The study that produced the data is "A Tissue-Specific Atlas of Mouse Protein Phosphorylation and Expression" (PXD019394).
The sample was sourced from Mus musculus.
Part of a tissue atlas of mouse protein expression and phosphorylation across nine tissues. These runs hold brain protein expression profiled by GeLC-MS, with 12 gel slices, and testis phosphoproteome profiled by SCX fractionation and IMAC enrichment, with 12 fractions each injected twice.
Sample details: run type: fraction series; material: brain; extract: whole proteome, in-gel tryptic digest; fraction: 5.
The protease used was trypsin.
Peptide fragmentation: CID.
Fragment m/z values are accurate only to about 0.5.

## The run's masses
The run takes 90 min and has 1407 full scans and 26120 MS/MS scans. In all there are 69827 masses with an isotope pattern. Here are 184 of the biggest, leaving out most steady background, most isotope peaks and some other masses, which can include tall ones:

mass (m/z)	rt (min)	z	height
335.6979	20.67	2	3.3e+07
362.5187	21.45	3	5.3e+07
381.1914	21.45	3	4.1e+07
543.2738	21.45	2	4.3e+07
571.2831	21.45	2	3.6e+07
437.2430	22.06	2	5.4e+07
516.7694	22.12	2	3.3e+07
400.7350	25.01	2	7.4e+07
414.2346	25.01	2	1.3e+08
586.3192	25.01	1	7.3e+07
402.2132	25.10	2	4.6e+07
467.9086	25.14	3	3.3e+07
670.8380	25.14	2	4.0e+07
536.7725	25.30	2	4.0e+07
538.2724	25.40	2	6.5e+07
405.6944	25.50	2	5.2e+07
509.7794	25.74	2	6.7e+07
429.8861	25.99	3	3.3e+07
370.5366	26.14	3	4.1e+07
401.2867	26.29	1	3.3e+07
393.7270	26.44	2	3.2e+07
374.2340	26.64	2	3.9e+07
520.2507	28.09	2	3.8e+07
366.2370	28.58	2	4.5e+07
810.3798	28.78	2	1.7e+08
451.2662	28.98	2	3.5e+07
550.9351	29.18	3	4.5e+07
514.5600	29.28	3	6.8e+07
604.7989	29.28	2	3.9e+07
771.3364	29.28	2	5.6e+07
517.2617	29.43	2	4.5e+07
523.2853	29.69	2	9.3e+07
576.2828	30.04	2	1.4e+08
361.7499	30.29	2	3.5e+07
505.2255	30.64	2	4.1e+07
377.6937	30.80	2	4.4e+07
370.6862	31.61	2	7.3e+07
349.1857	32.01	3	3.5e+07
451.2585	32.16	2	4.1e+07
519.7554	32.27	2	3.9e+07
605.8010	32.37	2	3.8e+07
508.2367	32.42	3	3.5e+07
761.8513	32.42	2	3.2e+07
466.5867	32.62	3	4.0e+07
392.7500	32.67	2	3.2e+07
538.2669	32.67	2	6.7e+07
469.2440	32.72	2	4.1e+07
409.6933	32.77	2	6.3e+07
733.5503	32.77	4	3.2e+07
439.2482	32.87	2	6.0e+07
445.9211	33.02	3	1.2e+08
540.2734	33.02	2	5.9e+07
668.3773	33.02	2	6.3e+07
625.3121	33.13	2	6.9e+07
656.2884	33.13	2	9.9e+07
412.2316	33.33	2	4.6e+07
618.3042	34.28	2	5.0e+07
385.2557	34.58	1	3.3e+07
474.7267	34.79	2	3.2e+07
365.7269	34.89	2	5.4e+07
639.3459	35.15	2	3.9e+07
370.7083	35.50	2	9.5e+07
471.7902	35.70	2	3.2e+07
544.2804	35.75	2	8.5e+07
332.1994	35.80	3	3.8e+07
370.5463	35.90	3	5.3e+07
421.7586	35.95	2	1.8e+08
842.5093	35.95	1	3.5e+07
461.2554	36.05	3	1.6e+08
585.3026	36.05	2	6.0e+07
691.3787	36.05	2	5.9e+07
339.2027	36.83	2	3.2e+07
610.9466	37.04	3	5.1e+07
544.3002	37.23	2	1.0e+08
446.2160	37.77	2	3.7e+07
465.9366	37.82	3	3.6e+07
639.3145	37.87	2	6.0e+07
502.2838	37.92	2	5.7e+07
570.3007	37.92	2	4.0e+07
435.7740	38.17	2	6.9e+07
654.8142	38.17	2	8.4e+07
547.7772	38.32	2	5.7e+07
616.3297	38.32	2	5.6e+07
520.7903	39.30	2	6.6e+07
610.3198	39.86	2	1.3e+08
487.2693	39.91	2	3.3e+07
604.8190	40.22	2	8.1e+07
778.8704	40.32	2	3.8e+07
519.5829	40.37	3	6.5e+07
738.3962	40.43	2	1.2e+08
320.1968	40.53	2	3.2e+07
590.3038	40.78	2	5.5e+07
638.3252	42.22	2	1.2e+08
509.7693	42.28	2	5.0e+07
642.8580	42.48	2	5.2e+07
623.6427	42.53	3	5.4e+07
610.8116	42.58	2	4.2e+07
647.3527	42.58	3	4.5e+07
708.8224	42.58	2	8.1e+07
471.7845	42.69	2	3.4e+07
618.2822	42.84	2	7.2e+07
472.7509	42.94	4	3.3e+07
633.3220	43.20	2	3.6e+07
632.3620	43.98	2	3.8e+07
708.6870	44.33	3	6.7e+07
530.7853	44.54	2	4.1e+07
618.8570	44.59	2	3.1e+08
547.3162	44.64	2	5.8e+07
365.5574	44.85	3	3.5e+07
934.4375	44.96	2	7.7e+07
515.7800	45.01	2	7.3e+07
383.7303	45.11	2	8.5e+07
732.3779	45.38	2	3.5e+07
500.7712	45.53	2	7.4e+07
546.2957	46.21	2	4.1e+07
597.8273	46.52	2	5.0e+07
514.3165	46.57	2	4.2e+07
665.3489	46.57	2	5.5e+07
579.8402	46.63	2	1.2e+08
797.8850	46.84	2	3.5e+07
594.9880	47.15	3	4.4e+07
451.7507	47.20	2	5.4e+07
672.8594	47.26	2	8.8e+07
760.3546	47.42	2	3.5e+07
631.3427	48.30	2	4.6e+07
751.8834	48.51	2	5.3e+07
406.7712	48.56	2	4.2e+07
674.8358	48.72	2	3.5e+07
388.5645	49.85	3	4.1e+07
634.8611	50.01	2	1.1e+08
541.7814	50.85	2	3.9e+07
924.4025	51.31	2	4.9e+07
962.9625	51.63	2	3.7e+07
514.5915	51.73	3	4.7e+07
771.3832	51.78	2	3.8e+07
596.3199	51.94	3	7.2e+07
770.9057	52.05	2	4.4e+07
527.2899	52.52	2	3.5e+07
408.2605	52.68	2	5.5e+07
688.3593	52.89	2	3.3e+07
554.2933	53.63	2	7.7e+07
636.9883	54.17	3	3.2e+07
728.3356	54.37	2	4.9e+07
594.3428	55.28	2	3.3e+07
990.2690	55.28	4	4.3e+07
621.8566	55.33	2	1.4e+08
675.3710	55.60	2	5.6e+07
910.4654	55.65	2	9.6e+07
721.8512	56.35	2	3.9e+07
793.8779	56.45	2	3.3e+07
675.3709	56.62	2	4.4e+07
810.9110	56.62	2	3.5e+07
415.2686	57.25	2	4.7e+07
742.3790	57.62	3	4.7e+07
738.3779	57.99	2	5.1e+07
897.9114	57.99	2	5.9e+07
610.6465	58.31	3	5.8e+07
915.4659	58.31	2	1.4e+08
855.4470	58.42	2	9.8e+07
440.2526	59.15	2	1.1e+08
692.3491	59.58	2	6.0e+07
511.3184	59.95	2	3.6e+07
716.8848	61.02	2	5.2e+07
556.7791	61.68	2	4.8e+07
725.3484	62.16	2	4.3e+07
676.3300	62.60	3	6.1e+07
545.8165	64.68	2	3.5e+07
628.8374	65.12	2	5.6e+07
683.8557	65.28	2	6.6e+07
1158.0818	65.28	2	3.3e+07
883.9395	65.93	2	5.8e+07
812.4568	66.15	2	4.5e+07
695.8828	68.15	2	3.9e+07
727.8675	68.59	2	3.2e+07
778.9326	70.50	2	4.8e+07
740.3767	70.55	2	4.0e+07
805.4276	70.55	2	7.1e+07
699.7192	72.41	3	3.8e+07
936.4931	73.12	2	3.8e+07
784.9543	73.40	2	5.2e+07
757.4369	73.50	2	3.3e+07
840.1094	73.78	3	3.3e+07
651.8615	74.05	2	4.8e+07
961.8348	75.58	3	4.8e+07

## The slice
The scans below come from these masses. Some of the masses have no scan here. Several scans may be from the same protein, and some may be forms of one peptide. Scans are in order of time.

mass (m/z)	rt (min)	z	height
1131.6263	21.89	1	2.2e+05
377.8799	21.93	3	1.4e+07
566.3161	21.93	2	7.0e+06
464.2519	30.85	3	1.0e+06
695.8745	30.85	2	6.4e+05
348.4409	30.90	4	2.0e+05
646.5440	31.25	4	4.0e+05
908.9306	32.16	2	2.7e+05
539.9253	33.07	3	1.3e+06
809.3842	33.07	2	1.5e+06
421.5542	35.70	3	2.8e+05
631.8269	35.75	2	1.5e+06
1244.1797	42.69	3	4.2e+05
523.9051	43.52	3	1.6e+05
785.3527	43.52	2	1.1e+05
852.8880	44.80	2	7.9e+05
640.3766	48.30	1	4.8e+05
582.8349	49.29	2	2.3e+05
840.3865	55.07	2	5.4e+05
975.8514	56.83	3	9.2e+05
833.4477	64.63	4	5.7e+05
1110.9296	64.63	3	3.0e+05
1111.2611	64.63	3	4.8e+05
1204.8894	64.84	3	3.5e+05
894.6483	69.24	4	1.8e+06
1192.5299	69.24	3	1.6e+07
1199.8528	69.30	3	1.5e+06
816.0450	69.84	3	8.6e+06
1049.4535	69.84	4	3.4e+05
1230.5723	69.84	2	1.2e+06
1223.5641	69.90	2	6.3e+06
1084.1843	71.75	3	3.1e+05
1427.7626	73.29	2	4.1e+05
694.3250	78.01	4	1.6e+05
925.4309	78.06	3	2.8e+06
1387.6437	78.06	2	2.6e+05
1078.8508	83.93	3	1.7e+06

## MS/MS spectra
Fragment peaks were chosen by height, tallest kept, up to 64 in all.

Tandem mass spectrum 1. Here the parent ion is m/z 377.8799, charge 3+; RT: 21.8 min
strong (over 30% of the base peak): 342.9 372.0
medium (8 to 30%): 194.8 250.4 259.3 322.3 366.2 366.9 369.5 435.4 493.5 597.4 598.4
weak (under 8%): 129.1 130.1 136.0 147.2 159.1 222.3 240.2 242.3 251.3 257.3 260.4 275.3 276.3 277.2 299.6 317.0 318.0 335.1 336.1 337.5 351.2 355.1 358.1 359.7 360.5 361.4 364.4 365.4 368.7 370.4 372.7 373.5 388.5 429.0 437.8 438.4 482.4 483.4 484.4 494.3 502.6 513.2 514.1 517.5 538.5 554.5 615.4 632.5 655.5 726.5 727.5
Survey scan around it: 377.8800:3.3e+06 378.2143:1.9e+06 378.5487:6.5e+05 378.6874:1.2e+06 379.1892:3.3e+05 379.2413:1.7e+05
Interpreted peaks: 147.2 y1 +K | 275.3 y2 +K | 194.8 y3++ +L | 259.3 y4++ +E | 437.8 y7++ +ELD | 597.4 b5-H2O | 250.4 y4-H2O++ or b4++ | 372.0 p-H2O+++
Putative peptide: EKELDELKK (0.90)

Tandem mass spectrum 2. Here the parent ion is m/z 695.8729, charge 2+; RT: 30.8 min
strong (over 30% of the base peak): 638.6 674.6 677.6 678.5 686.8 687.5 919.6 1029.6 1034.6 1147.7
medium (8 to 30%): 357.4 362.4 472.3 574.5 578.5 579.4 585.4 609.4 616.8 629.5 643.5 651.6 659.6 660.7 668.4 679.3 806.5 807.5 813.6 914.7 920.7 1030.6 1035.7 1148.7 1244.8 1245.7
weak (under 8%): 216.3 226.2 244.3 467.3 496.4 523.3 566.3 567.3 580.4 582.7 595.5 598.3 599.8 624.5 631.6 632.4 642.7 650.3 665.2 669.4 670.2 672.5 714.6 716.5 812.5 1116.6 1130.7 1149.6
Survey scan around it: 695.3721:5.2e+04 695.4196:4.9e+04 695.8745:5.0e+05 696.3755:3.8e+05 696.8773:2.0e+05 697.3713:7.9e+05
Interpreted peaks: 362.4 y3 +SKK | 578.5 y5 +TD | 677.6 y6 +V | 806.5 y7 +E | 919.6 y8 +L | 1034.6 y9 +D | 1147.7 y10 +L | 574.5 y10++ | 638.6 y11++ +K | 244.3 b2 +DK | 357.4 b3 +L | 472.3 b4 +D | 585.4 b5 +L | 714.6 b6 +E | 813.6 b7 +V | 914.7 b8 +T | 1029.6 b9 +D | 1116.6 b10 +S | 1244.8 b11 +K | 1130.7 y10-NH3 | 629.5 y11-H2O++ | 226.2 b2-H2O | 216.3 a2 | 686.8 p-H2O++ | 579.4 y5 13C | 807.5 y7 13C | 920.7 y8 13C | 1030.6 b9 13C | 1035.7 y9 13C | 1148.7 y10 13C | 1245.7 b11 13C
Putative peptide: DKLDLEVTDSKK (0.99)

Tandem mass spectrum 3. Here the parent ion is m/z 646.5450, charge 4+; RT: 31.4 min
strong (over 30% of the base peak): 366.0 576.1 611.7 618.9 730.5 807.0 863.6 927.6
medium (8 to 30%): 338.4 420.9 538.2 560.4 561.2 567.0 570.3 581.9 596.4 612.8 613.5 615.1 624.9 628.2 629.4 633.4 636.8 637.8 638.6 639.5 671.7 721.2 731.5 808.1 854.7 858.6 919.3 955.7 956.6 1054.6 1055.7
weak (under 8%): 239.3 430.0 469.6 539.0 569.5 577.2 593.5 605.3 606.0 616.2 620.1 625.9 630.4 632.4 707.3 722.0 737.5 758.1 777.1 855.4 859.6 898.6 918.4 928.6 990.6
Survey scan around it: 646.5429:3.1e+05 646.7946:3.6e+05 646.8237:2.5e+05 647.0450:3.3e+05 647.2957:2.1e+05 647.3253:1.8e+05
Interpreted peaks: 633.4 y5 | 730.5 y6 +P | 366.0 y6++ | 858.6 y7 +Q | 430.0 y7++ | 671.7 b13++ | 807.0 b16++ +VN[Deamidated]G | 863.6 b17++ +I | 576.1 b17+++ | 927.6 b18++ +Q | 618.9 b18+++ | 918.4 b18-H2O++ | 721.2 b14++ or y13++ | 731.5 y6 13C | 859.6 y7 13C
Putative peptide: DNHHQGSHGDGAQVN[Deamidated]GIQPEEISR (0.55) or DN[Deamidated]HHQGSHGDGAQVNGIQPEEISR (0.15) or DNHHQGSHGDGAQ[Deamidated]VNGIQPEEISR (0.10) or DNHHQ[Deamidated]GSHGDGAQVNGIQPEEISR (0.05)

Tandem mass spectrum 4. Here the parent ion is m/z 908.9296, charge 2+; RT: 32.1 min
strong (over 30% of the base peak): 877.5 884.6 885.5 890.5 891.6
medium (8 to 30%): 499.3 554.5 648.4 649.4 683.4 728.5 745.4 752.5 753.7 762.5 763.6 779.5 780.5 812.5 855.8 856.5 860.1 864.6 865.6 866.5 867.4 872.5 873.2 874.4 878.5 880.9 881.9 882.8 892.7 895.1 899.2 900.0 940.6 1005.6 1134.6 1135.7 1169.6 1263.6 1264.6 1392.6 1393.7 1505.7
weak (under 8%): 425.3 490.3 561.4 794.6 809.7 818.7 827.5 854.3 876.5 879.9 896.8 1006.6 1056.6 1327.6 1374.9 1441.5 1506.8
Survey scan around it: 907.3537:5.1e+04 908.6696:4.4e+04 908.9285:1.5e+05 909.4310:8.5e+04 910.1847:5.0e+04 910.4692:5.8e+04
Interpreted peaks: 490.3 y4 | 561.4 y5 +A | 648.4 y6 +S | 762.5 y7 +N | 877.5 y8 +N[Deamidated] | 1005.6 y9 +Q | 1134.6 y10 +E | 1263.6 y11 +E | 1392.6 y12 +E | 1505.7 y13 +I | 753.7 y13++ | 425.3 b4 | 554.5 b5 +E | 683.4 b6 +E | 812.5 b7 +E | 940.6 b8 +Q | 1169.6 b10 +N[Deamidated]N | 1327.6 b12 +SA | 1441.5 b13 +N | 745.4 y7-NH3 | 794.6 b7-H2O | 900.0 p-H2O++ | 878.5 y8 13C | 1006.6 y9 13C | 1135.7 y10 13C | 1264.6 y11 13C | 1506.8 y13 13C
Putative peptide: TPIIEEEQN[Deamidated]NSANTQK (0.55) or TPIIEEEQNN[Deamidated]SANTQK (0.40)

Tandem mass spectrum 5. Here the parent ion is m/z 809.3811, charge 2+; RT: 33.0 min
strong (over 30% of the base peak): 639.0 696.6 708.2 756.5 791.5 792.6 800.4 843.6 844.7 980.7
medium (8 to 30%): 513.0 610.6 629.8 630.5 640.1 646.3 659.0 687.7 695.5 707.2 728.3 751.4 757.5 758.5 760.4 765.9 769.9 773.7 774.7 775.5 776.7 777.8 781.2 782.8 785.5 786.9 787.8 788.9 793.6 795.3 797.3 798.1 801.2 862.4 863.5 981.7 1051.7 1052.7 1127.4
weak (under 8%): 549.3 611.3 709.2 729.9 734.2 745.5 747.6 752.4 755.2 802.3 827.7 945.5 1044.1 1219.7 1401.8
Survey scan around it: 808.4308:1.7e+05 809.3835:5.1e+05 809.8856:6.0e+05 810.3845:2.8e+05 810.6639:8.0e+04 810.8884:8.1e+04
Interpreted peaks: 756.5 y6 | 843.6 y7 +S | 980.7 y8 +H | 1051.7 y9 +A | 1219.7 y11 +PA | 610.6 y11++ | 639.0 y12++ +G | 696.6 y13++ +D | 775.5 b8 | 862.4 b9 +S | 549.3 b6-H2O | 747.6 a8 | 800.4 p-H2O++ | 757.5 y6 13C | 776.7 b8 13C | 844.7 y7 13C | 863.5 b9 13C | 981.7 y8 13C
Putative peptide: PEDGPAAHSPEQVQR (0.99)

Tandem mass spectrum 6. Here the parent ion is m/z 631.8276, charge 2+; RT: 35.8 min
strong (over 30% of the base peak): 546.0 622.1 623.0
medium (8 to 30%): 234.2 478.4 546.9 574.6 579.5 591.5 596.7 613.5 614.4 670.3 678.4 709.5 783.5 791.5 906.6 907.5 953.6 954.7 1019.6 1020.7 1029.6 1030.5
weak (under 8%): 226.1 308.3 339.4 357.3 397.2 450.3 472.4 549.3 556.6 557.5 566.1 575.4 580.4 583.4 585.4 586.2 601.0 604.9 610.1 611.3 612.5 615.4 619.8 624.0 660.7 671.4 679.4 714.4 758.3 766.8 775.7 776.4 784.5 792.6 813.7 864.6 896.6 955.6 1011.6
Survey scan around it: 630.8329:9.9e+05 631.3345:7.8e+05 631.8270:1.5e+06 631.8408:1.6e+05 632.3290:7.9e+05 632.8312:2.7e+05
Compared with scan 2, the neutral mass is about 128.09 Da lighter. Recurring here: scan 2's b3, b4, b5, b6 and b9. Moved by the same mass: that scan's y3 to 234.2 (y2 here), y5 to 450.3 (y4 here), y6 to 549.3 (y5 here), y7 to 678.4 (y6 here), y8 to 791.5 (y7 here).
Interpreted peaks: 234.2 y2 +SK | 450.3 y4 +TD | 549.3 y5 +V | 678.4 y6 +E | 791.5 y7 +L | 906.6 y8 +D | 1019.6 y9 +L | 574.6 y10++ +K | 357.3 b3 +DKL | 472.4 b4 +D | 585.4 b5 +L | 714.4 b6 +E | 1029.6 b9 +VTD | 226.1 b2-H2O | 339.4 b3-H2O | 896.6 b8-H2O | 1011.6 b9-H2O | 679.4 y6 13C | 792.6 y7 13C | 907.5 y8 13C | 1020.7 y9 13C | 1030.5 b9 13C
Putative peptide: DKLDLEVTDSK (0.99)

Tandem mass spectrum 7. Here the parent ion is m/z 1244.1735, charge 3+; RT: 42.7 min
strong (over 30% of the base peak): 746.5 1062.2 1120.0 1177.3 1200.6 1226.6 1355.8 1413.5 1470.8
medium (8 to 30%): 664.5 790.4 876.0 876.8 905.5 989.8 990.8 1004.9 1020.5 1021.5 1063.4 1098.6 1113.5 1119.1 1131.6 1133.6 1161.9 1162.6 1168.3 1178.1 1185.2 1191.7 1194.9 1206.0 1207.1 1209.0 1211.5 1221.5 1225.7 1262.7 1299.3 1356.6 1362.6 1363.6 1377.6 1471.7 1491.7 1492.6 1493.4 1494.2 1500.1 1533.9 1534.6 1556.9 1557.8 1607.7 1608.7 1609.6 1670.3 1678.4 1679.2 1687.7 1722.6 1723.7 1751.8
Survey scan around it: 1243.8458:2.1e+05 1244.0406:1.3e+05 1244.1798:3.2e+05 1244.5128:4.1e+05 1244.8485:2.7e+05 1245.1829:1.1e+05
Interpreted peaks: 790.4 y7 | 905.5 y8 +D | 1020.5 y9 +D | 1133.6 y10 +I | 1262.7 y11 +E | 1377.6 y12 +D | 1492.6 y13 +D | 1607.7 y14 +D | 1722.6 y15 +D | 1185.2 y21++ | 1687.7 y30++ | 664.5 b6 | 989.8 b9 +PVE | 1491.7 b13 | 746.5 b13++ | 876.0 b16++ +SGD | 1004.9 b18++ +Q[Deamidated]E | 1062.2 b19++ +D | 1120.0 b20++ +D | 1177.3 b21++ +D | 1413.5 b25++ | 1470.8 b26++ +D | 1200.6 b32+++ | 1362.6 b12 or y24-H2O++ | 1021.5 y9 13C | 1493.4 y13 13C | 1608.7 y14 13C | 1723.7 y15 13C
Putative peptide: LKDLGHPVEEEDESGDQ[Deamidated]EDDDDEIDDGDKDQDI (0.80) or LKDLGHPVEEEDESGDQEDDDDEIDDGDKDQDI at M+1 (0.05)

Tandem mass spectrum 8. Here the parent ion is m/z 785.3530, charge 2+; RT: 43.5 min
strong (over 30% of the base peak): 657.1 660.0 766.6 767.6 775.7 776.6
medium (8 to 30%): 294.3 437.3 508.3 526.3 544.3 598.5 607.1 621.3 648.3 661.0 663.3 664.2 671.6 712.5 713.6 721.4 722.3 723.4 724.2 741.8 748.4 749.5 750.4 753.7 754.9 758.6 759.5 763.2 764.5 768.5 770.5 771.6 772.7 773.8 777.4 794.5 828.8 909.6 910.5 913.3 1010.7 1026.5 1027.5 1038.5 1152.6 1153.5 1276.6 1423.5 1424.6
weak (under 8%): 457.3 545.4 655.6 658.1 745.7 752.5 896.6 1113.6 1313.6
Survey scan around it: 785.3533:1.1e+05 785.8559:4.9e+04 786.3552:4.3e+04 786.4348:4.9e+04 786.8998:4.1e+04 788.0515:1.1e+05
Interpreted peaks: 294.3 y2 +FK | 457.3 y3 +Y | 544.3 y4 +S | 794.5 y6 +HL | 909.6 y7 +D | 1038.5 y8 +E | 1152.6 y9 +N | 657.1 y10++ +C[Carbamidomethyl] | 713.6 y11++ +L | 913.3 b8 | 1026.5 b9 +L | 1113.6 b10 +S | 1276.6 b11 +Y | 712.5 b12++ +F | 526.3 y4-H2O | 896.6 b8-NH3 | 748.4 a7 | 776.6 p-H2O++ | 545.4 y4 13C | 910.5 y7 13C | 1027.5 b9 13C | 1153.5 y9 13C
Putative peptide: SGLC[Carbamidomethyl]NEDHLSYFK (0.99)

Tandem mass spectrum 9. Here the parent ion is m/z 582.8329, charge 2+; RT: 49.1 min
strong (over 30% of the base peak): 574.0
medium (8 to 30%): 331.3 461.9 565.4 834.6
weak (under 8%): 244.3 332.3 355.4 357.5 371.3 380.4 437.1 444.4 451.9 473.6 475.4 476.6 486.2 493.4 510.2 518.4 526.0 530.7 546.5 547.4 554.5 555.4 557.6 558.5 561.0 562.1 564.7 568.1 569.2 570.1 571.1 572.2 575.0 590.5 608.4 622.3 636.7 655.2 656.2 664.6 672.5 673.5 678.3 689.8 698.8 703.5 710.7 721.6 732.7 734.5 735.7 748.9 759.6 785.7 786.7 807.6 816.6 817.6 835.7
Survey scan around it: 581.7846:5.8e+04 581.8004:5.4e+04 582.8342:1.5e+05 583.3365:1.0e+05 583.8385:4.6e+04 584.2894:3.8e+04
Interpreted peaks: 331.3 y3 +PSK | 444.4 y4 +I | 557.6 y5 +L | 672.5 y6 +N[Deamidated] | 785.7 y7 +I | 461.9 y8++ +H | 380.4 b3 +ELH | 493.4 b4 +I | 721.6 b6 +N[Deamidated]L | 834.6 b7 +I | 475.4 b4-H2O | 590.5 b5-H2O | 816.6 b7-H2O | 574.0 p-H2O++ | 673.5 y6 13C | 835.7 b7 13C
Putative peptide: ELHIN[Deamidated]LIPSK (0.99)

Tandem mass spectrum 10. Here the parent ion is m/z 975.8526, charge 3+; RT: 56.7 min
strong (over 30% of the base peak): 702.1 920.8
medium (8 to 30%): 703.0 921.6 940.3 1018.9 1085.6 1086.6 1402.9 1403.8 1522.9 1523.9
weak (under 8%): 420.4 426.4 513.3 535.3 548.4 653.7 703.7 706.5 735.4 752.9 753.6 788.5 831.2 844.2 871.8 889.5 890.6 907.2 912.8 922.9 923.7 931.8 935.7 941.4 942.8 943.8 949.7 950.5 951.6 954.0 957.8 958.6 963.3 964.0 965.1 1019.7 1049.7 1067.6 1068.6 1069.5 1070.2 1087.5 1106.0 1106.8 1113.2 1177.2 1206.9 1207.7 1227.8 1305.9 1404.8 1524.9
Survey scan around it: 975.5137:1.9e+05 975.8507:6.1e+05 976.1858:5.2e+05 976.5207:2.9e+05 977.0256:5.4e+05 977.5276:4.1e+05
Interpreted peaks: 426.4 y4 | 513.3 y5 +S | 702.1 y13++ | 844.2 y16++ +PSV | 920.8 y18++ +PG | 1018.9 y20++ +PV | 1069.5 y21++ +T | 1113.2 y22++ +S | 1177.2 y23++ +Q | 1227.8 y24++ +T | 788.5 b8 | 889.5 b9 +T | 1085.6 b11 +PV | 1522.9 b16 | 1067.6 b11-H2O | 890.6 b9 13C | 1086.6 b11 13C | 1523.9 b16 13C
Putative peptide: AVTTVTQSTPVPGPSVPPPEELQ[Deamidated]VSPGPR (0.75)

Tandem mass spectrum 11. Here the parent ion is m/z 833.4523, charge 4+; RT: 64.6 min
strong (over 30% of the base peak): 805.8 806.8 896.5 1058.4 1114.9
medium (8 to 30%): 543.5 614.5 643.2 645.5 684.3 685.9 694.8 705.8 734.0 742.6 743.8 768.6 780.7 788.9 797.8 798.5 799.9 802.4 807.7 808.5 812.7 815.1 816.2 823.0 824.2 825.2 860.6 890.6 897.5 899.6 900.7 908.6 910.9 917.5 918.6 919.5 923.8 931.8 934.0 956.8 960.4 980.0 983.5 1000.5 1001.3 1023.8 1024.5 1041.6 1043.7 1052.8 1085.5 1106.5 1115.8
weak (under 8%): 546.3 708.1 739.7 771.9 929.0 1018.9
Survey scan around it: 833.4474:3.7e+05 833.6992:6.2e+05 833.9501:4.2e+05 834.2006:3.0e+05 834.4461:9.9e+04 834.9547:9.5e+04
Interpreted peaks: 546.3 y5 | 645.5 y6 +V | 860.6 y8 +NT | 917.5 y9 +G | 1052.8 y19++ | 643.2 b14++ | 742.6 b16++ +AQ | 806.8 b17++ +K | 1058.4 b21++ | 805.8 b23+++ +IW | 896.5 b26+++ +GNT | 1114.9 b12 or b22++ | 918.6 y9 13C
Putative peptide: VGINHGPVIAGVIGAQKPQYDIWGNTVNVASR (0.99)

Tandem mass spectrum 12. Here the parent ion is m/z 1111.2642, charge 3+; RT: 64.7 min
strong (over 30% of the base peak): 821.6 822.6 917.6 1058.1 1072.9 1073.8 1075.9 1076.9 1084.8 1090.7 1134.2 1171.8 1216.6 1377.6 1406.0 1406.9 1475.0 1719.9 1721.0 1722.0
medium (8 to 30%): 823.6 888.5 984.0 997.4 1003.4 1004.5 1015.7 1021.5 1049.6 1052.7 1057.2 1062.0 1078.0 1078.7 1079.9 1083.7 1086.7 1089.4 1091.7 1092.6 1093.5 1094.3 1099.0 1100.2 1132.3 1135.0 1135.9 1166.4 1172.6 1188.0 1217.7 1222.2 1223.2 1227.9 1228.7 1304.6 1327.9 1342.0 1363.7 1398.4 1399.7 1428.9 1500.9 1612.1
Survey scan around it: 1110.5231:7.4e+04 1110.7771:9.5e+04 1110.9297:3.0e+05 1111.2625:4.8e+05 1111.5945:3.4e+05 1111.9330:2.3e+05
Interpreted peaks: 917.6 y9 | 1216.6 y11 +IW | 1719.9 y15 | 1052.7 y19++ | 1377.6 y26++ | 1406.0 y27++ +G | 1021.5 y29+++ +NH | 1015.7 b11 | 1612.1 b17 | 1058.1 b21++ | 1086.7 a12 or y10-NH3 | 1217.7 y11 13C | 1721.0 y15 13C
Putative peptide: VGINHGPVIAGVIGAQKPQYDIWGNTVNVASR at M+1 (0.50)

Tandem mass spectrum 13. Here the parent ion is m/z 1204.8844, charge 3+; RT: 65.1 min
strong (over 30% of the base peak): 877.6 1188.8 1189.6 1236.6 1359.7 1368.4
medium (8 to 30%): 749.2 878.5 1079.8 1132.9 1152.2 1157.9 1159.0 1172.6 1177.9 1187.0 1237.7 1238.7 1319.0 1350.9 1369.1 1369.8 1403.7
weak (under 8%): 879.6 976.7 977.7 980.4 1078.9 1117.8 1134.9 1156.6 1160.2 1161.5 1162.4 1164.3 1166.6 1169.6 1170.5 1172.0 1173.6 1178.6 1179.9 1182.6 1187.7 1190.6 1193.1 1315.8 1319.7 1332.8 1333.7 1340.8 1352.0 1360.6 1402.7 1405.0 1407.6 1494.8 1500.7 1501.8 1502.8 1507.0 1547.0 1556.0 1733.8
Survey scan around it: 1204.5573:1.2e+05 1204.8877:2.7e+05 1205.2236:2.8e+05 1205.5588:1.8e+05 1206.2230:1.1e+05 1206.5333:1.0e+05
Interpreted peaks: 877.6 y7 | 1188.8 y22++ | 1152.2 y31+++ | 1236.6 b11 | 1333.7 b12 +P | 1368.4 b26++ | 1733.8 b32++ | 1359.7 b26-H2O++ | 1319.0 y24++ or b25++ | 878.5 y7 13C | 1237.7 b11 13C
Putative peptide: GTSVMVTHYFLPPDDAVQ[Deamidated]SDDDSGTVPDYNQLK (0.40) or GTSVMVTHYFLPPDDAVQSDDDSGTVPDYN[Deamidated]QLK (0.15) or GTSVMVTHYFLPPDDAVQSDDDSGTVPDYNQ[Deamidated]LK (0.05)

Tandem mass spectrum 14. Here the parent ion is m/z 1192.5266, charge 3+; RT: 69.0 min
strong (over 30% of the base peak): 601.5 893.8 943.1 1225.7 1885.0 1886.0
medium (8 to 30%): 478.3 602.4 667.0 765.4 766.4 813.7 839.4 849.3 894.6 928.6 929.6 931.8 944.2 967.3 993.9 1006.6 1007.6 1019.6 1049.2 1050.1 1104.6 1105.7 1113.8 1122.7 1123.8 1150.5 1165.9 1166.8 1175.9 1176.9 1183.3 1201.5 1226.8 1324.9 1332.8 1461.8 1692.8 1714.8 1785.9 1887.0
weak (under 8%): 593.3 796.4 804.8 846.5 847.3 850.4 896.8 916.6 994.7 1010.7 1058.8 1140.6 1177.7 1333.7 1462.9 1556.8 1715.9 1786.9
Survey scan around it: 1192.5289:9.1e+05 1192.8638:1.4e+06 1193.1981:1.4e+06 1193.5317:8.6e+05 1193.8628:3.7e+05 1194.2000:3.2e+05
Interpreted peaks: 478.3 y4 | 593.3 y5 +D | 765.4 y7 +GD | 1007.6 y9 +LE | 1104.6 y10 +P | 601.5 y11++ +P | 667.0 y12++ +M | 1461.8 y13 +E | 846.5 y15++ +TE | 931.8 y17++ +AV | 967.3 y18++ +A | 1010.7 y19++ +S | 1175.9 y22++ +DDT | 1324.9 y25++ +PTV | 928.6 b9 | 1556.8 b15 | 1714.8 b17 +SA | 1785.9 b18 +A | 893.8 b18++ | 1885.0 b19 +V | 943.1 b19++ | 993.9 b20++ +T | 1122.7 b22++ +EE | 1049.2 b21-H2O++ | 1113.8 b22-H2O++ | 1225.7 b12 or y23++ | 1332.8 y12 or b26-H2O++ | 766.4 y7 13C | 929.6 b9 13C | 1105.7 y10 13C | 1462.9 y13 13C | 1715.9 b17 13C | 1786.9 b18 13C | 1886.0 b19 13C
Putative peptide: LGLGIDEDDPTVDDTSAAVTEEMPPLEGDDDTSR (0.99)

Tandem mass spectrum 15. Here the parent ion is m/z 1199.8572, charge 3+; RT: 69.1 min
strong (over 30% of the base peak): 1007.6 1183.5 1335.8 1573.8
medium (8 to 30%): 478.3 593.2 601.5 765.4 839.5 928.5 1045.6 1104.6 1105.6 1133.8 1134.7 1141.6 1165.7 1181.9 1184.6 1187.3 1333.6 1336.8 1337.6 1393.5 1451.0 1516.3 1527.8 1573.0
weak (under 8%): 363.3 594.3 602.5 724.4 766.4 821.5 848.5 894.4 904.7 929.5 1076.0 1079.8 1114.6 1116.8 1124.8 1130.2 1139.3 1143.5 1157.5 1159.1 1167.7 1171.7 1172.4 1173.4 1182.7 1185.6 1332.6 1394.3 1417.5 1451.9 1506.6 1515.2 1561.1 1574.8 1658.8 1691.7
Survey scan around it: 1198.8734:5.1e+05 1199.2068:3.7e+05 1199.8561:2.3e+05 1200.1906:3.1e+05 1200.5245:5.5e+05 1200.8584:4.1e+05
Interpreted peaks: 363.3 y3 +TSR | 478.3 y4 +D | 593.2 y5 +D | 765.4 y7 +GD | 894.4 y8 +E | 1007.6 y9 +L | 1104.6 y10 +P | 601.5 y11++ +P | 1332.6 y12 +M | 1691.7 y15 +TEE | 1187.3 y22++ | 1335.8 y25++ +PTV | 1393.5 y26++ +D | 1451.0 y27++ +D | 1515.2 y28++ +E | 1573.0 y29++ +D | 928.5 b9 | 904.7 b18++ | 1133.8 b22++ | 1183.5 y11-H2O | 1573.8 y14-NH3 | 1124.8 b22-H2O++ | 594.3 y5 13C | 766.4 y7 13C | 929.5 b9 13C | 1105.6 y10 13C | 1574.8 y14-NH3 13C
Putative peptide: LGLGIDEDDPTVDDTSAAVTEEMPPLEGDDDTSR and a sodium ion in place of a proton (+21.982 Da), position not fixed by the fragments (0.40)

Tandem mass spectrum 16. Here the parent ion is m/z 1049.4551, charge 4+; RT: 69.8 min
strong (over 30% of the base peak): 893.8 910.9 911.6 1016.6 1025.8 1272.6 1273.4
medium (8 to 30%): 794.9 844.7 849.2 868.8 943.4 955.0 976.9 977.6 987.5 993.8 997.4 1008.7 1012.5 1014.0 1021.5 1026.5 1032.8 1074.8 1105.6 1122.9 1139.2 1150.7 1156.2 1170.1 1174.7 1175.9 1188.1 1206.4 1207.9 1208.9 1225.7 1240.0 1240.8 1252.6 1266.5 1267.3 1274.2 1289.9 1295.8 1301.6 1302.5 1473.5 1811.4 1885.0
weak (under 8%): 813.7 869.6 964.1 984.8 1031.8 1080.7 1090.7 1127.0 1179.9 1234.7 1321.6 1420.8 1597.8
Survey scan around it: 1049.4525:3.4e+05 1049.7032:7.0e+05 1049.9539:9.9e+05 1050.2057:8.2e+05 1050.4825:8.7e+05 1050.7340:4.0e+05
Against scan 14, the neutral mass is about 619.23 Da heavier. Recurring here: scan 14's b19, b19++, b20++ and b22++. Moved by the same mass, divided by the ion's charge: that scan's y11++ to 910.9 (y16++ here), y15++ to 1156.2 (y20++ here).
Interpreted peaks: 910.9 y16++ | 1105.6 y19++ +EEM | 1156.2 y20++ +T | 1225.7 b12 | 1885.0 b19 | 943.4 b19++ | 993.8 b20++ +T | 1122.9 b22++ +EE | 1188.1 b23++ +M
Putative peptide: LGLGIDEDDPTVDDTSAAVTEEMPPLEGDDDTSRM[Oxidation]EEVD (0.60)

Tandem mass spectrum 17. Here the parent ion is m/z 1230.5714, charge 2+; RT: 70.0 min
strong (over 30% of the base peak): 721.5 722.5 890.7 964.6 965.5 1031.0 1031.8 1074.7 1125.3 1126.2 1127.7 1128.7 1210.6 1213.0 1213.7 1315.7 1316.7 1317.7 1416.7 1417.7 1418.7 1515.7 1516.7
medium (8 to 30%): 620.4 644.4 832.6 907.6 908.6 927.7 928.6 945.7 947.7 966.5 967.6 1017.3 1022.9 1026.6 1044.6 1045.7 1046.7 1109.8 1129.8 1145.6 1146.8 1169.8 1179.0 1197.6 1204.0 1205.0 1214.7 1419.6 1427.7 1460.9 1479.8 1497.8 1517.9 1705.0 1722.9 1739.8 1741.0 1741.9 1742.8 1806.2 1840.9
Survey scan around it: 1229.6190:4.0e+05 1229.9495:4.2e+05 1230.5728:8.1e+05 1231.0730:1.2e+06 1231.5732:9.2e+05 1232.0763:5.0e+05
Interpreted peaks: 620.4 y5 | 721.5 y6 +T | 907.6 y7 +W | 964.6 y8 +G | 1127.7 y9 +Y | 1315.7 y11 +ST | 1416.7 y12 +T | 1515.7 y13 +V | 832.6 b7 | 945.7 b8 +I | 1044.6 b9 +V | 1145.6 b10 +T | 1739.8 b15 | 1840.9 b16 +T | 1497.8 y13-H2O | 927.7 b8-H2O | 1026.6 b9-H2O | 644.4 a6 | 722.5 y6 13C | 1316.7 y11 13C
Putative peptide: LVTSPC[Propionamide]C[Carbamidomethyl]IVTSTYGWTANMER (0.35)

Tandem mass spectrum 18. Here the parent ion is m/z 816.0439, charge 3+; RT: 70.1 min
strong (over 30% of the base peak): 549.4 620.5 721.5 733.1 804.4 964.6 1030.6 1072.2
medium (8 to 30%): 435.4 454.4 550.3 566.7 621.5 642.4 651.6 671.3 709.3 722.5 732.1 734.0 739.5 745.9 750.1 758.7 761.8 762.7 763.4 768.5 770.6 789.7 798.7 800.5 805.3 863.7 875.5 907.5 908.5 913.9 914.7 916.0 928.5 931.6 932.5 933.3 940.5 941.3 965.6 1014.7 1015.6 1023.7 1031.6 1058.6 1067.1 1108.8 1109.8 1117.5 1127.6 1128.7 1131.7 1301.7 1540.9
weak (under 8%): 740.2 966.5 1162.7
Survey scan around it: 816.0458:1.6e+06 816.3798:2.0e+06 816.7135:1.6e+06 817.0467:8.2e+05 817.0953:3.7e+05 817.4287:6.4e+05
Interpreted peaks: 435.4 y3 +MER | 549.4 y4 +N | 620.5 y5 +A | 721.5 y6 +T | 907.5 y7 +W | 454.4 y7++ | 964.6 y8 +G | 1127.6 y9 +Y | 758.7 y13++ | 1023.7 y17++ | 1067.1 y18++ +S | 1117.5 y19++ +T | 931.6 b8 | 1030.6 b9 +V | 1131.7 b10 +T | 566.7 b10++ | 770.6 b14++ | 863.7 b15++ +W | 1072.2 b19++ | 1014.7 y17-H2O++ | 800.5 b7-H2O | 651.6 b12-H2O++ | 733.1 b13-H2O++ | 940.5 b17-H2O++ | 550.3 y4 13C | 621.5 y5 13C | 722.5 y6 13C | 932.5 b8 13C | 965.6 y8 13C | 1031.6 b9 13C | 1128.7 y9 13C
Putative peptide: LVTSPC[Carbamidomethyl]C[Carbamidomethyl]IVTSTYGWTANMER (0.99)

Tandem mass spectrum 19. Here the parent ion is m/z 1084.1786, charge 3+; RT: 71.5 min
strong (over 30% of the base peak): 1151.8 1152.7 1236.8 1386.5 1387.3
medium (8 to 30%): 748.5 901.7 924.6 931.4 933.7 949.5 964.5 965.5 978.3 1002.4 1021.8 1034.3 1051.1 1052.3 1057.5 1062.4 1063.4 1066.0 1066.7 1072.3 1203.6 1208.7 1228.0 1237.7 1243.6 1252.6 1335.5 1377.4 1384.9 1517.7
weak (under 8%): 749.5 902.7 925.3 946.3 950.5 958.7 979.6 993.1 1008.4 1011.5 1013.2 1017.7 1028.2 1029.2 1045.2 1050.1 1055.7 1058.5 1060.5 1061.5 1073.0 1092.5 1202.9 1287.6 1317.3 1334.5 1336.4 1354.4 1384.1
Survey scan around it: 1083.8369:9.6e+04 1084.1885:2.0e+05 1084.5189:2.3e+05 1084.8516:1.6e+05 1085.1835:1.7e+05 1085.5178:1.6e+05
Interpreted peaks: 748.5 y6 | 1092.5 y10 | 1335.5 y13 +GSV | 1151.8 y21++ | 1236.8 y23++ +GI | 1386.5 y26++ +PTT | 924.6 y26+++ | 949.5 b9 | 958.7 b17++ | 1252.6 b24++ | 1377.4 y26-H2O++ | 931.4 b9-H2O | 978.3 b18-H2O++ or y27+++ | 1021.8 y9 or b19-H2O++ | 749.5 y6 13C | 950.5 b9 13C | 1336.4 y13 13C
Putative peptide: SMTC[Carbamidomethyl]PTTGIPEEM[Oxidation]LTHIGSVASSVPLEDFK (0.90)

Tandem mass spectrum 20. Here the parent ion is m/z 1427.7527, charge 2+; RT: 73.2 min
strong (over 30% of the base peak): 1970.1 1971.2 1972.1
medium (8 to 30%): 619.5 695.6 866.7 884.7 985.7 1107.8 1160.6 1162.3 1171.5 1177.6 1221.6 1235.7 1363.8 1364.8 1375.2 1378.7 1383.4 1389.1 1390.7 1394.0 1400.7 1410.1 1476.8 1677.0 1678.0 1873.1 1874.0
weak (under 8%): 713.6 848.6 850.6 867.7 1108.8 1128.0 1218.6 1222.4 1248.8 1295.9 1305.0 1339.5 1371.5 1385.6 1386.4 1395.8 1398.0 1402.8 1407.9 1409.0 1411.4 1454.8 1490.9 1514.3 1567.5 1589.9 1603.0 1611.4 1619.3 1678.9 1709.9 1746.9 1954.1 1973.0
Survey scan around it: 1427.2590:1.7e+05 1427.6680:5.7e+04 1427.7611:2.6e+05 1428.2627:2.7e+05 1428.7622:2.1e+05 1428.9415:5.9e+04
Interpreted peaks: 619.5 y6 | 1107.8 y10 | 1235.7 y11 +Q | 1363.8 y12 +Q | 1476.8 y13 +L | 1589.9 y14 +L | 1677.0 y15 +S | 1873.1 y17 +PV | 1970.1 y18 +P | 985.7 y18++ | 1171.5 y22++ | 1221.6 y23++ +T | 713.6 b7 | 884.7 b9 +GN | 1177.6 b12 +PPV | 1490.9 b15 +SLL | 1218.6 y11-NH3 | 1162.3 y22-H2O++ | 695.6 b7-H2O | 866.7 b9-H2O | 1160.6 b12-NH3 | 1108.8 y10 13C | 1364.8 y12 13C | 1678.0 y15 13C | 1874.0 y17 13C | 1971.2 y18 13C
Putative peptide: VQLATSIGNPPVSLLQQC[Carbamidomethyl]TNILSQGSK at M+1 (0.85)

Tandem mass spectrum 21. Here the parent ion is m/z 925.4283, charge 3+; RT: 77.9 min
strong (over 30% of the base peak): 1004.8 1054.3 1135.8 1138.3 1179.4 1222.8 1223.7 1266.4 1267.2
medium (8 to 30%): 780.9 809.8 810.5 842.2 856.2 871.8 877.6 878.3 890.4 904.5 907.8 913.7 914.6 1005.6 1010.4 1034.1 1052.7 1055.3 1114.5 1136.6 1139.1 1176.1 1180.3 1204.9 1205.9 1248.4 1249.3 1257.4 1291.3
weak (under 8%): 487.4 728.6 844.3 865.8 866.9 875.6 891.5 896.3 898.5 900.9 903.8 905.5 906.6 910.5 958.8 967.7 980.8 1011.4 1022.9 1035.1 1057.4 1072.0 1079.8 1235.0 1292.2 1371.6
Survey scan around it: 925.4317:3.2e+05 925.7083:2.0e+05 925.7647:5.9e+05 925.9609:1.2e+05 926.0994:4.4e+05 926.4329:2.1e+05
Interpreted peaks: 728.6 y12++ | 875.6 y14++ +MY | 1004.8 y16++ +EE | 1054.3 y17++ +V | 1135.8 y18++ +Y | 1179.4 y19++ +S | 1222.8 y20++ +S | 1266.4 y21++ +S | 877.6 y22+++ +V | 896.3 b9 | 878.3 b9-H2O
Putative peptide: SGVSSSYVEEMYFAWLENPQSVHK (0.90)

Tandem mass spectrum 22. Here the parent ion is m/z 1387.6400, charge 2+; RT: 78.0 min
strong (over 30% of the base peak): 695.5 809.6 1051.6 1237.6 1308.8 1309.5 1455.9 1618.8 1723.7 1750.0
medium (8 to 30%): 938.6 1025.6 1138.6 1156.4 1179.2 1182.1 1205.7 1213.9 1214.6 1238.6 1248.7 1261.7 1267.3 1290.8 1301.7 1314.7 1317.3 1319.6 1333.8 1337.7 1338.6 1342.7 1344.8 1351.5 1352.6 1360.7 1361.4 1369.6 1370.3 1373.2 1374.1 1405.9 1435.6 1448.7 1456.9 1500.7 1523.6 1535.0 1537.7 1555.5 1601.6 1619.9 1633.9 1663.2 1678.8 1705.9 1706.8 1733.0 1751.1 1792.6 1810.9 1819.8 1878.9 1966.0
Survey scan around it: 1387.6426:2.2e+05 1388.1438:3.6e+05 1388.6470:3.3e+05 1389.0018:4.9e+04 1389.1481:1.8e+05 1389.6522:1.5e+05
Interpreted peaks: 695.5 y6 | 809.6 y7 +N | 938.6 y8 +E | 1051.6 y9 +L | 1237.6 y10 +W | 1308.8 y11 +A | 1455.9 y12 +F | 1618.8 y13 +Y | 1750.0 y14 +M | 1878.9 y15 +E | 1179.2 y19++ | 1025.6 b10 | 1319.6 b12 +MY | 1537.7 b14 +FA | 1723.7 b15 +W | 1966.0 b17 +LE | 1314.7 b23++ | 1290.8 y11-H2O | 1138.6 b11-H2O | 1448.7 b13-H2O | 1238.6 y10 13C | 1456.9 y12 13C | 1619.9 y13 13C | 1751.1 y14 13C
Putative peptide: SGVSSSYVEEMYFAWLENPQSVHK (0.99)

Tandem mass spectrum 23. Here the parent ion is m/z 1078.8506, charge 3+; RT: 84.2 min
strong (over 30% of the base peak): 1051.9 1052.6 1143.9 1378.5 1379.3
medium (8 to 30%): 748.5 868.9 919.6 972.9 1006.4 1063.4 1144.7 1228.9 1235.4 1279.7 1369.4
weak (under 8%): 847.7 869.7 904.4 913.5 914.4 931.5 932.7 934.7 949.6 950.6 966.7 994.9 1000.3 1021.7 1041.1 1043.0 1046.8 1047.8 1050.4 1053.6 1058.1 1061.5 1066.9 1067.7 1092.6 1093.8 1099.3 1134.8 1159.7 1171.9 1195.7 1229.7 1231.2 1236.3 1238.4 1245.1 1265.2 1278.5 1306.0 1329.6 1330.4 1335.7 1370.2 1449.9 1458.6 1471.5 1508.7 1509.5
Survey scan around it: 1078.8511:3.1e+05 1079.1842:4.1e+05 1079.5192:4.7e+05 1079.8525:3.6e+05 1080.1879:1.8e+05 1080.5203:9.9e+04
Compared with scan 19, this peptide measures about 15.98 Da lighter. Recurring here: scan 19's b9, y6, y10 and y13. Shifted by that mass, divided by the ion's charge: that scan's y21++ to 1143.9, y23++ to 1228.9, y26++ to 1378.5, y26+++ to 919.6.
Interpreted peaks: 748.5 y6 | 934.7 y8 +SV | 1092.6 y10 +AS | 1335.7 y13 +GSV | 1143.9 y21++ | 1228.9 y23++ +GI | 1378.5 y26++ +PTT | 919.6 y26+++ | 972.9 y27+++ +C[Carbamidomethyl] | 1006.4 y28+++ +T | 949.6 b9 | 1471.5 b28++ | 1369.4 y26-H2O++ | 1063.4 b20-H2O++ | 1235.4 b24-H2O++
Putative peptide: SMTC[Carbamidomethyl]PTTGIPEEMLTHIGSVASSVPLEDFK (0.99)

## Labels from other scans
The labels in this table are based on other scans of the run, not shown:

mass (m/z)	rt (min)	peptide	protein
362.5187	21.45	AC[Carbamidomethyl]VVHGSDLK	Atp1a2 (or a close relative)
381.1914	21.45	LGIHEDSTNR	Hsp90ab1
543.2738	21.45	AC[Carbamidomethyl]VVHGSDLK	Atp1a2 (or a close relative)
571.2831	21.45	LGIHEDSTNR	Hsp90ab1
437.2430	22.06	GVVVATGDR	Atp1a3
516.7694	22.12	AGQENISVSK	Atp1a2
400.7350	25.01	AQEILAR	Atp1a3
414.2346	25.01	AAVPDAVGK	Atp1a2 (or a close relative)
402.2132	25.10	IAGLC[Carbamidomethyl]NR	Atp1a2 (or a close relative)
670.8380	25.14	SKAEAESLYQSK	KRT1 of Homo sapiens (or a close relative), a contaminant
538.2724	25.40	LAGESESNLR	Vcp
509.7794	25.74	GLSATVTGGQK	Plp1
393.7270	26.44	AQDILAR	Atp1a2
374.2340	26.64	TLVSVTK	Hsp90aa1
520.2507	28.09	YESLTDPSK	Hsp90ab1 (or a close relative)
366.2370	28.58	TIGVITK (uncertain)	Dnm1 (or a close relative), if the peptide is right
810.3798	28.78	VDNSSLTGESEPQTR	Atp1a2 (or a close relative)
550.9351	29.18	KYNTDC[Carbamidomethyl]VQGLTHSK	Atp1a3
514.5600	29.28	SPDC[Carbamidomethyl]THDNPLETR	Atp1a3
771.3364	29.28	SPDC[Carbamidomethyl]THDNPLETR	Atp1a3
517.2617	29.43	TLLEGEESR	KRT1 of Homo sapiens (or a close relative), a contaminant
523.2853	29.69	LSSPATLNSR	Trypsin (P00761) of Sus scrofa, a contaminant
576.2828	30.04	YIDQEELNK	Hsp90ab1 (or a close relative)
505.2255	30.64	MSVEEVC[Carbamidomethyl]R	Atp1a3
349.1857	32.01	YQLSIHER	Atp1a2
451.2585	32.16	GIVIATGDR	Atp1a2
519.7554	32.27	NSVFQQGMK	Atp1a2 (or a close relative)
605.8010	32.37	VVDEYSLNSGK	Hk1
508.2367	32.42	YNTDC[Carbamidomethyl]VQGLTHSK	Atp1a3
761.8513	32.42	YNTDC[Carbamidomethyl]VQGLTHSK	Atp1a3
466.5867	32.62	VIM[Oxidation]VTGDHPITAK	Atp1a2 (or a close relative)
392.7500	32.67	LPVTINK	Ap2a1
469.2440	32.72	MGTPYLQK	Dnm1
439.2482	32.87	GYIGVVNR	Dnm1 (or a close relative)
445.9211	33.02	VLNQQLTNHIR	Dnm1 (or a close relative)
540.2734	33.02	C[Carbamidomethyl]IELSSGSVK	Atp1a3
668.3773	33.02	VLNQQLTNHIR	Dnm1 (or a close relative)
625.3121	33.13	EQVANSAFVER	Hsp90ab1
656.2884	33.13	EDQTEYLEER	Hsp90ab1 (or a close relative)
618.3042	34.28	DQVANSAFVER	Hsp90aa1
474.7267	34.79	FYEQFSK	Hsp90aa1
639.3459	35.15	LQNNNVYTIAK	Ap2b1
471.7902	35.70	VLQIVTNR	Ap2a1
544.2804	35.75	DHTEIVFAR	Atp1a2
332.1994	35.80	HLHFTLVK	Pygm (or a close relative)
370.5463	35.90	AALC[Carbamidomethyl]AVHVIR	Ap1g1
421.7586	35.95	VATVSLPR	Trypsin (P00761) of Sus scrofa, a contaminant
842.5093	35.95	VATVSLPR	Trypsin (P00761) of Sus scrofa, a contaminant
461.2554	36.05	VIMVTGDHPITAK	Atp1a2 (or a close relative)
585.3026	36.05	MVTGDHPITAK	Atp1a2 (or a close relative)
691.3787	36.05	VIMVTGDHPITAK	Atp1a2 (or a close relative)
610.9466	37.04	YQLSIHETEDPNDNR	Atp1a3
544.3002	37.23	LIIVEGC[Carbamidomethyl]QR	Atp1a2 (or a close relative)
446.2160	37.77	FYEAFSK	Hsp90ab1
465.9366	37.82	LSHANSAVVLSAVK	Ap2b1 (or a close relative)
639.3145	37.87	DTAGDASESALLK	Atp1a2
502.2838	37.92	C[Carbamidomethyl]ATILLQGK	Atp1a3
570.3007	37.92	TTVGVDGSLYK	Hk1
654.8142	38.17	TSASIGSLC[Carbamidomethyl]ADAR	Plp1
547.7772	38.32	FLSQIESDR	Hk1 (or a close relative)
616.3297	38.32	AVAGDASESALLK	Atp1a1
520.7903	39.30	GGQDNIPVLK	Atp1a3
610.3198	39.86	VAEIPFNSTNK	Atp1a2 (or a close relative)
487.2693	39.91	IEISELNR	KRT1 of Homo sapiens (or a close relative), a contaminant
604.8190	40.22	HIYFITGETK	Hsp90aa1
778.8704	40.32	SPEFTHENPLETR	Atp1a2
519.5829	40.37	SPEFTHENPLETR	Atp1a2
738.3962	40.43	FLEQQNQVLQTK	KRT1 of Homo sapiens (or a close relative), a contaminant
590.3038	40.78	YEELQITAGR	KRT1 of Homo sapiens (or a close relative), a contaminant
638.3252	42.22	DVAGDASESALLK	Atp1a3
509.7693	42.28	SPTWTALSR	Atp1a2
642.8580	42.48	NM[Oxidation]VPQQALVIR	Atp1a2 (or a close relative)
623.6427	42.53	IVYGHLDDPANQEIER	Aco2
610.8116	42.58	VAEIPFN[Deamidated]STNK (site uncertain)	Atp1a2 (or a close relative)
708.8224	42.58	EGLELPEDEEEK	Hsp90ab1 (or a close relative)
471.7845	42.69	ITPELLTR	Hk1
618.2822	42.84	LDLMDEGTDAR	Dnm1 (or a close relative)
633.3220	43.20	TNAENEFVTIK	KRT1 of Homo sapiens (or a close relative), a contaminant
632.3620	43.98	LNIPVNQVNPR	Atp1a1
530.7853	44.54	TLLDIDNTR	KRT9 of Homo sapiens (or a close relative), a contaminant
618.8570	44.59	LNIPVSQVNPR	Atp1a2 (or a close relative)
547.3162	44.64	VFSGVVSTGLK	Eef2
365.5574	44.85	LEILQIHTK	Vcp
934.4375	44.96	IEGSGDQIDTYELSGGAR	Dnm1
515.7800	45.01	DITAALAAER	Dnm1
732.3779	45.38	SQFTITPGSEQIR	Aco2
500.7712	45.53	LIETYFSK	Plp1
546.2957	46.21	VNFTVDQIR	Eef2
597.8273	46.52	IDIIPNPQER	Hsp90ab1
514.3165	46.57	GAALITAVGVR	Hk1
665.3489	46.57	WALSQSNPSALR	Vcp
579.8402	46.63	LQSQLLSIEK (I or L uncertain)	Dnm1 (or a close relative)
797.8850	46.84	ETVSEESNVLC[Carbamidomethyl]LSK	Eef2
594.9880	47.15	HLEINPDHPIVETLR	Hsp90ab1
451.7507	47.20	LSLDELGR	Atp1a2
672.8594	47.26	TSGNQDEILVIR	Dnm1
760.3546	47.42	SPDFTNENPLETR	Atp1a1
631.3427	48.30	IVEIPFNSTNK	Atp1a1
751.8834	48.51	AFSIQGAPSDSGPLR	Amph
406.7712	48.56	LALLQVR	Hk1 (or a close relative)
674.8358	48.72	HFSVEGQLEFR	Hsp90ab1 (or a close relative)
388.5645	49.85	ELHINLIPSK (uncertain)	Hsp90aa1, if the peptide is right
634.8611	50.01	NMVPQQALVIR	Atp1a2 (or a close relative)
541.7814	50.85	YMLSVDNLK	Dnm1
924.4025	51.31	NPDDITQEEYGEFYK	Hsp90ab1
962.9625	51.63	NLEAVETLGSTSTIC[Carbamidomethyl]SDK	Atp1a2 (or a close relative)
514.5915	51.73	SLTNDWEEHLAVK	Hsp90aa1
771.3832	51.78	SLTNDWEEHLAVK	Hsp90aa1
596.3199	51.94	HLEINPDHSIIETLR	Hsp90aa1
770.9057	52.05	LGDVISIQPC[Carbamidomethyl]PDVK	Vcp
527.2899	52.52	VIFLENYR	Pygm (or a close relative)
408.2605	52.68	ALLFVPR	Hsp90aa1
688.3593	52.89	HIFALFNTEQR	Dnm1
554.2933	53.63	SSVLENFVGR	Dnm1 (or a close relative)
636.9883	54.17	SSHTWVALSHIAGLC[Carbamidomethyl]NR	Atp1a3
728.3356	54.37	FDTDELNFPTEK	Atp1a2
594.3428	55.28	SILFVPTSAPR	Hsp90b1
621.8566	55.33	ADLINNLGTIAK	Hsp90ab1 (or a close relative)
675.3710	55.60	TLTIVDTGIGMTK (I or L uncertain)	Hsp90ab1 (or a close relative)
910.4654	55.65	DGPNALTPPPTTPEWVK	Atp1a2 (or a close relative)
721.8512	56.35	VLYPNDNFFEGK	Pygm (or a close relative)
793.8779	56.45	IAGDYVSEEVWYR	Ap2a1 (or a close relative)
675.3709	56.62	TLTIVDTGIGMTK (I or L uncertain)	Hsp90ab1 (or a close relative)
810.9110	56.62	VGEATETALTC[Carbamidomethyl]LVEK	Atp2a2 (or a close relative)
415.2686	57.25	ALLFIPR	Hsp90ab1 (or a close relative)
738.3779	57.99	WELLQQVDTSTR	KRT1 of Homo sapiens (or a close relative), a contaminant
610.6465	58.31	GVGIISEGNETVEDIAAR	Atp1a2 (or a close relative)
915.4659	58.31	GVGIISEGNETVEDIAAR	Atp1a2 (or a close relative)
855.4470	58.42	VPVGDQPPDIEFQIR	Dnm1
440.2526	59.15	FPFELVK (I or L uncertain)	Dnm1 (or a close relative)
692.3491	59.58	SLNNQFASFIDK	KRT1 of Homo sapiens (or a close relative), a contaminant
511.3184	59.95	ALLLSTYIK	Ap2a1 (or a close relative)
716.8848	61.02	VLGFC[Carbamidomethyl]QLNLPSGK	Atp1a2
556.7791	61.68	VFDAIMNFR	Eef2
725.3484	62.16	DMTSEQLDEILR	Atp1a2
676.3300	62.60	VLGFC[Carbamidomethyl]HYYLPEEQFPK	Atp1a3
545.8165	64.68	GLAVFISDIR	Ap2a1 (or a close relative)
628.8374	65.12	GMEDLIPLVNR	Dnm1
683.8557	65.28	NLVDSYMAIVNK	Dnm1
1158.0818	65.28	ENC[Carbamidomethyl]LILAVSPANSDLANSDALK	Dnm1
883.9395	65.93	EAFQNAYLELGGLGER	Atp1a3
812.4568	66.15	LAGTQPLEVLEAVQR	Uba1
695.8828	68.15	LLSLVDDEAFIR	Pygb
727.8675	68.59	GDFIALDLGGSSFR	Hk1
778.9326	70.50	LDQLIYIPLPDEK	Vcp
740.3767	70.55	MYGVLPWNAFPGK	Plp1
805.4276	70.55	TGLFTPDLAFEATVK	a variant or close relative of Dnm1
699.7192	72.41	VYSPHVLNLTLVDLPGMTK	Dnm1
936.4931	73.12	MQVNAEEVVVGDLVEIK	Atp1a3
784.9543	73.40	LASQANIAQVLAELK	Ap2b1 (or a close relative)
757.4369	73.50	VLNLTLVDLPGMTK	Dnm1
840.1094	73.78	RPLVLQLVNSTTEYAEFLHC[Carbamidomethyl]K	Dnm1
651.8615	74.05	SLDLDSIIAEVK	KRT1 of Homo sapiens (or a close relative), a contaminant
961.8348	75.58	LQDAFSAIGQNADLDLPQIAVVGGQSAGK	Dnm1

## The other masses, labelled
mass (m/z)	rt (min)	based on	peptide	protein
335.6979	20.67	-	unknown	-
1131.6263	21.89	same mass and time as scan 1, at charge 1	EKELDELKK	Atp1a2
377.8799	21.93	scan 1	EKELDELKK	Atp1a2
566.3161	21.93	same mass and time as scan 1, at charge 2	EKELDELKK	Atp1a2
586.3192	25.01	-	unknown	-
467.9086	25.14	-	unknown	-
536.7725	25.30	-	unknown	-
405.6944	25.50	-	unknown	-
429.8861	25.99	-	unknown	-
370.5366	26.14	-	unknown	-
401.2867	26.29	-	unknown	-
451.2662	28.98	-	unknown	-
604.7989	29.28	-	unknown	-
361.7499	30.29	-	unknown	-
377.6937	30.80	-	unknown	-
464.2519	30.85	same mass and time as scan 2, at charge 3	DKLDLEVTDSKK	Uso1
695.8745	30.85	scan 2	DKLDLEVTDSKK	Uso1
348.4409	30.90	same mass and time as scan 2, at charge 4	DKLDLEVTDSKK	Uso1
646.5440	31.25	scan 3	DNHHQGSHGDGAQVN[Deamidated]GIQPEEISR (site uncertain)	Uso1
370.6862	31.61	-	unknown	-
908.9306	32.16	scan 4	TPIIEEEQN[Deamidated]NSANTQK (site uncertain)	Oxr1
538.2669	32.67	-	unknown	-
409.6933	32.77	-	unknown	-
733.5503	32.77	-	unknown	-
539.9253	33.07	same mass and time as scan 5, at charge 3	PEDGPAAHSPEQVQR	Ogdhl
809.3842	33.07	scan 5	PEDGPAAHSPEQVQR	Ogdhl
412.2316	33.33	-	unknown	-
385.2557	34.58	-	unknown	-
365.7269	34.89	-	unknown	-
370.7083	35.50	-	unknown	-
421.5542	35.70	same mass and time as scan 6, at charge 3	DKLDLEVTDSK	Uso1
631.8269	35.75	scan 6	DKLDLEVTDSK	Uso1
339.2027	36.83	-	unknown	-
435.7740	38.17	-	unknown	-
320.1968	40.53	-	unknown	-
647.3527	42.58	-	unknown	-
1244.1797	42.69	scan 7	LKDLGHPVEEEDESGDQ[Deamidated]EDDDDEIDDGDKDQDI (uncertain)	Uso1
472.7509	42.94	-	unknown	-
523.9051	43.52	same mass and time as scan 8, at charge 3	SGLC[Carbamidomethyl]NEDHLSYFK	Nedd4
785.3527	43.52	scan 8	SGLC[Carbamidomethyl]NEDHLSYFK	Nedd4
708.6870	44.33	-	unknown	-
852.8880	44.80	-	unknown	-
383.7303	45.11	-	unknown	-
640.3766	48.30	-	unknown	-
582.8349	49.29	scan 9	ELHIN[Deamidated]LIPSK	Hsp90aa1
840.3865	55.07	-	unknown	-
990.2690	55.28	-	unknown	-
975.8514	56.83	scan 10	AVTTVTQSTPVPGPSVPPPEELQ[Deamidated]VSPGPR (uncertain)	Hcfc1, if the peptide is right
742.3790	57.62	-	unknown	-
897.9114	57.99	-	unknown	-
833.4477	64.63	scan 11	VGINHGPVIAGVIGAQKPQYDIWGNTVNVASR	Adcy2
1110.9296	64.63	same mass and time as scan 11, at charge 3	VGINHGPVIAGVIGAQKPQYDIWGNTVNVASR	Adcy2
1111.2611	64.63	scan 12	VGINHGPVIAGVIGAQKPQYDIWGNTVNVASR at M+1 (uncertain)	Adcy2, if the peptide is right
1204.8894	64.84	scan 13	GTSVMVTHYFLPPDDAVQ[Deamidated]SDDDSGTVPDYNQLK (only a guess)	Hcfc1, if the peptide is right
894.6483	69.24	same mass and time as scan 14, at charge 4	LGLGIDEDDPTVDDTSAAVTEEMPPLEGDDDTSR	Hsp90aa1
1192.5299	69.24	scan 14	LGLGIDEDDPTVDDTSAAVTEEMPPLEGDDDTSR	Hsp90aa1
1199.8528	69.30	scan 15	LGLGIDEDDPTVDDTSAAVTEEMPPLEGDDDTSR with a sodium ion in place of a proton (+21.982 Da) (unlocalised) (only a guess)	Hsp90aa1, if the peptide is right
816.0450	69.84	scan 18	LVTSPC[Carbamidomethyl]C[Carbamidomethyl]IVTSTYGWTANMER	Hsp90aa1
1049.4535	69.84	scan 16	LGLGIDEDDPTVDDTSAAVTEEMPPLEGDDDTSRM[Oxidation]EEVD (uncertain)	Hsp90aa1, if the peptide is right
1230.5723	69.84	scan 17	LVTSPC[Propionamide]C[Carbamidomethyl]IVTSTYGWTANMER (only a guess)	Hsp90aa1, if the peptide is right
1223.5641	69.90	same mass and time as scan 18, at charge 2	LVTSPC[Carbamidomethyl]C[Carbamidomethyl]IVTSTYGWTANMER	Hsp90aa1
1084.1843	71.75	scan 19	SMTC[Carbamidomethyl]PTTGIPEEM[Oxidation]LTHIGSVASSVPLEDFK	Ogdhl
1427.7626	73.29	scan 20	VQLATSIGNPPVSLLQQC[Carbamidomethyl]TNILSQGSK at M+1	Uso1
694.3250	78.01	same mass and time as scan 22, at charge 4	SGVSSSYVEEMYFAWLENPQSVHK	Ogdhl
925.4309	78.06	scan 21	SGVSSSYVEEMYFAWLENPQSVHK	Ogdhl
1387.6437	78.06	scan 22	SGVSSSYVEEMYFAWLENPQSVHK	Ogdhl
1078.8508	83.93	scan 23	SMTC[Carbamidomethyl]PTTGIPEEMLTHIGSVASSVPLEDFK	Ogdhl

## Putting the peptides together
- Scans 2, 3, 6, 7 and 20: 5 peptides of General vesicular transport factor p115 (Uso1, Q9Z1Z0). These scans cover residues 461-487, 711-734, 893-904 and 927-959 of its 959 residues.
- Scans 5, 19, 21, 22 and 23: 3 peptides of 2-oxoglutarate dehydrogenase-like, mitochondrial (Ogdhl, B2RXT3). These scans cover residues 45-68, 588-617 and 872-886 of its 1010 residues.
- Scans 9, 14 and 18: 3 peptides of Heat shock protein HSP 90-alpha (Hsp90aa1, P07901). These scans cover residues 75-84, 593-613 and 695-728 of its 733 residues. Scans 15, 16 and 17 may belong here too.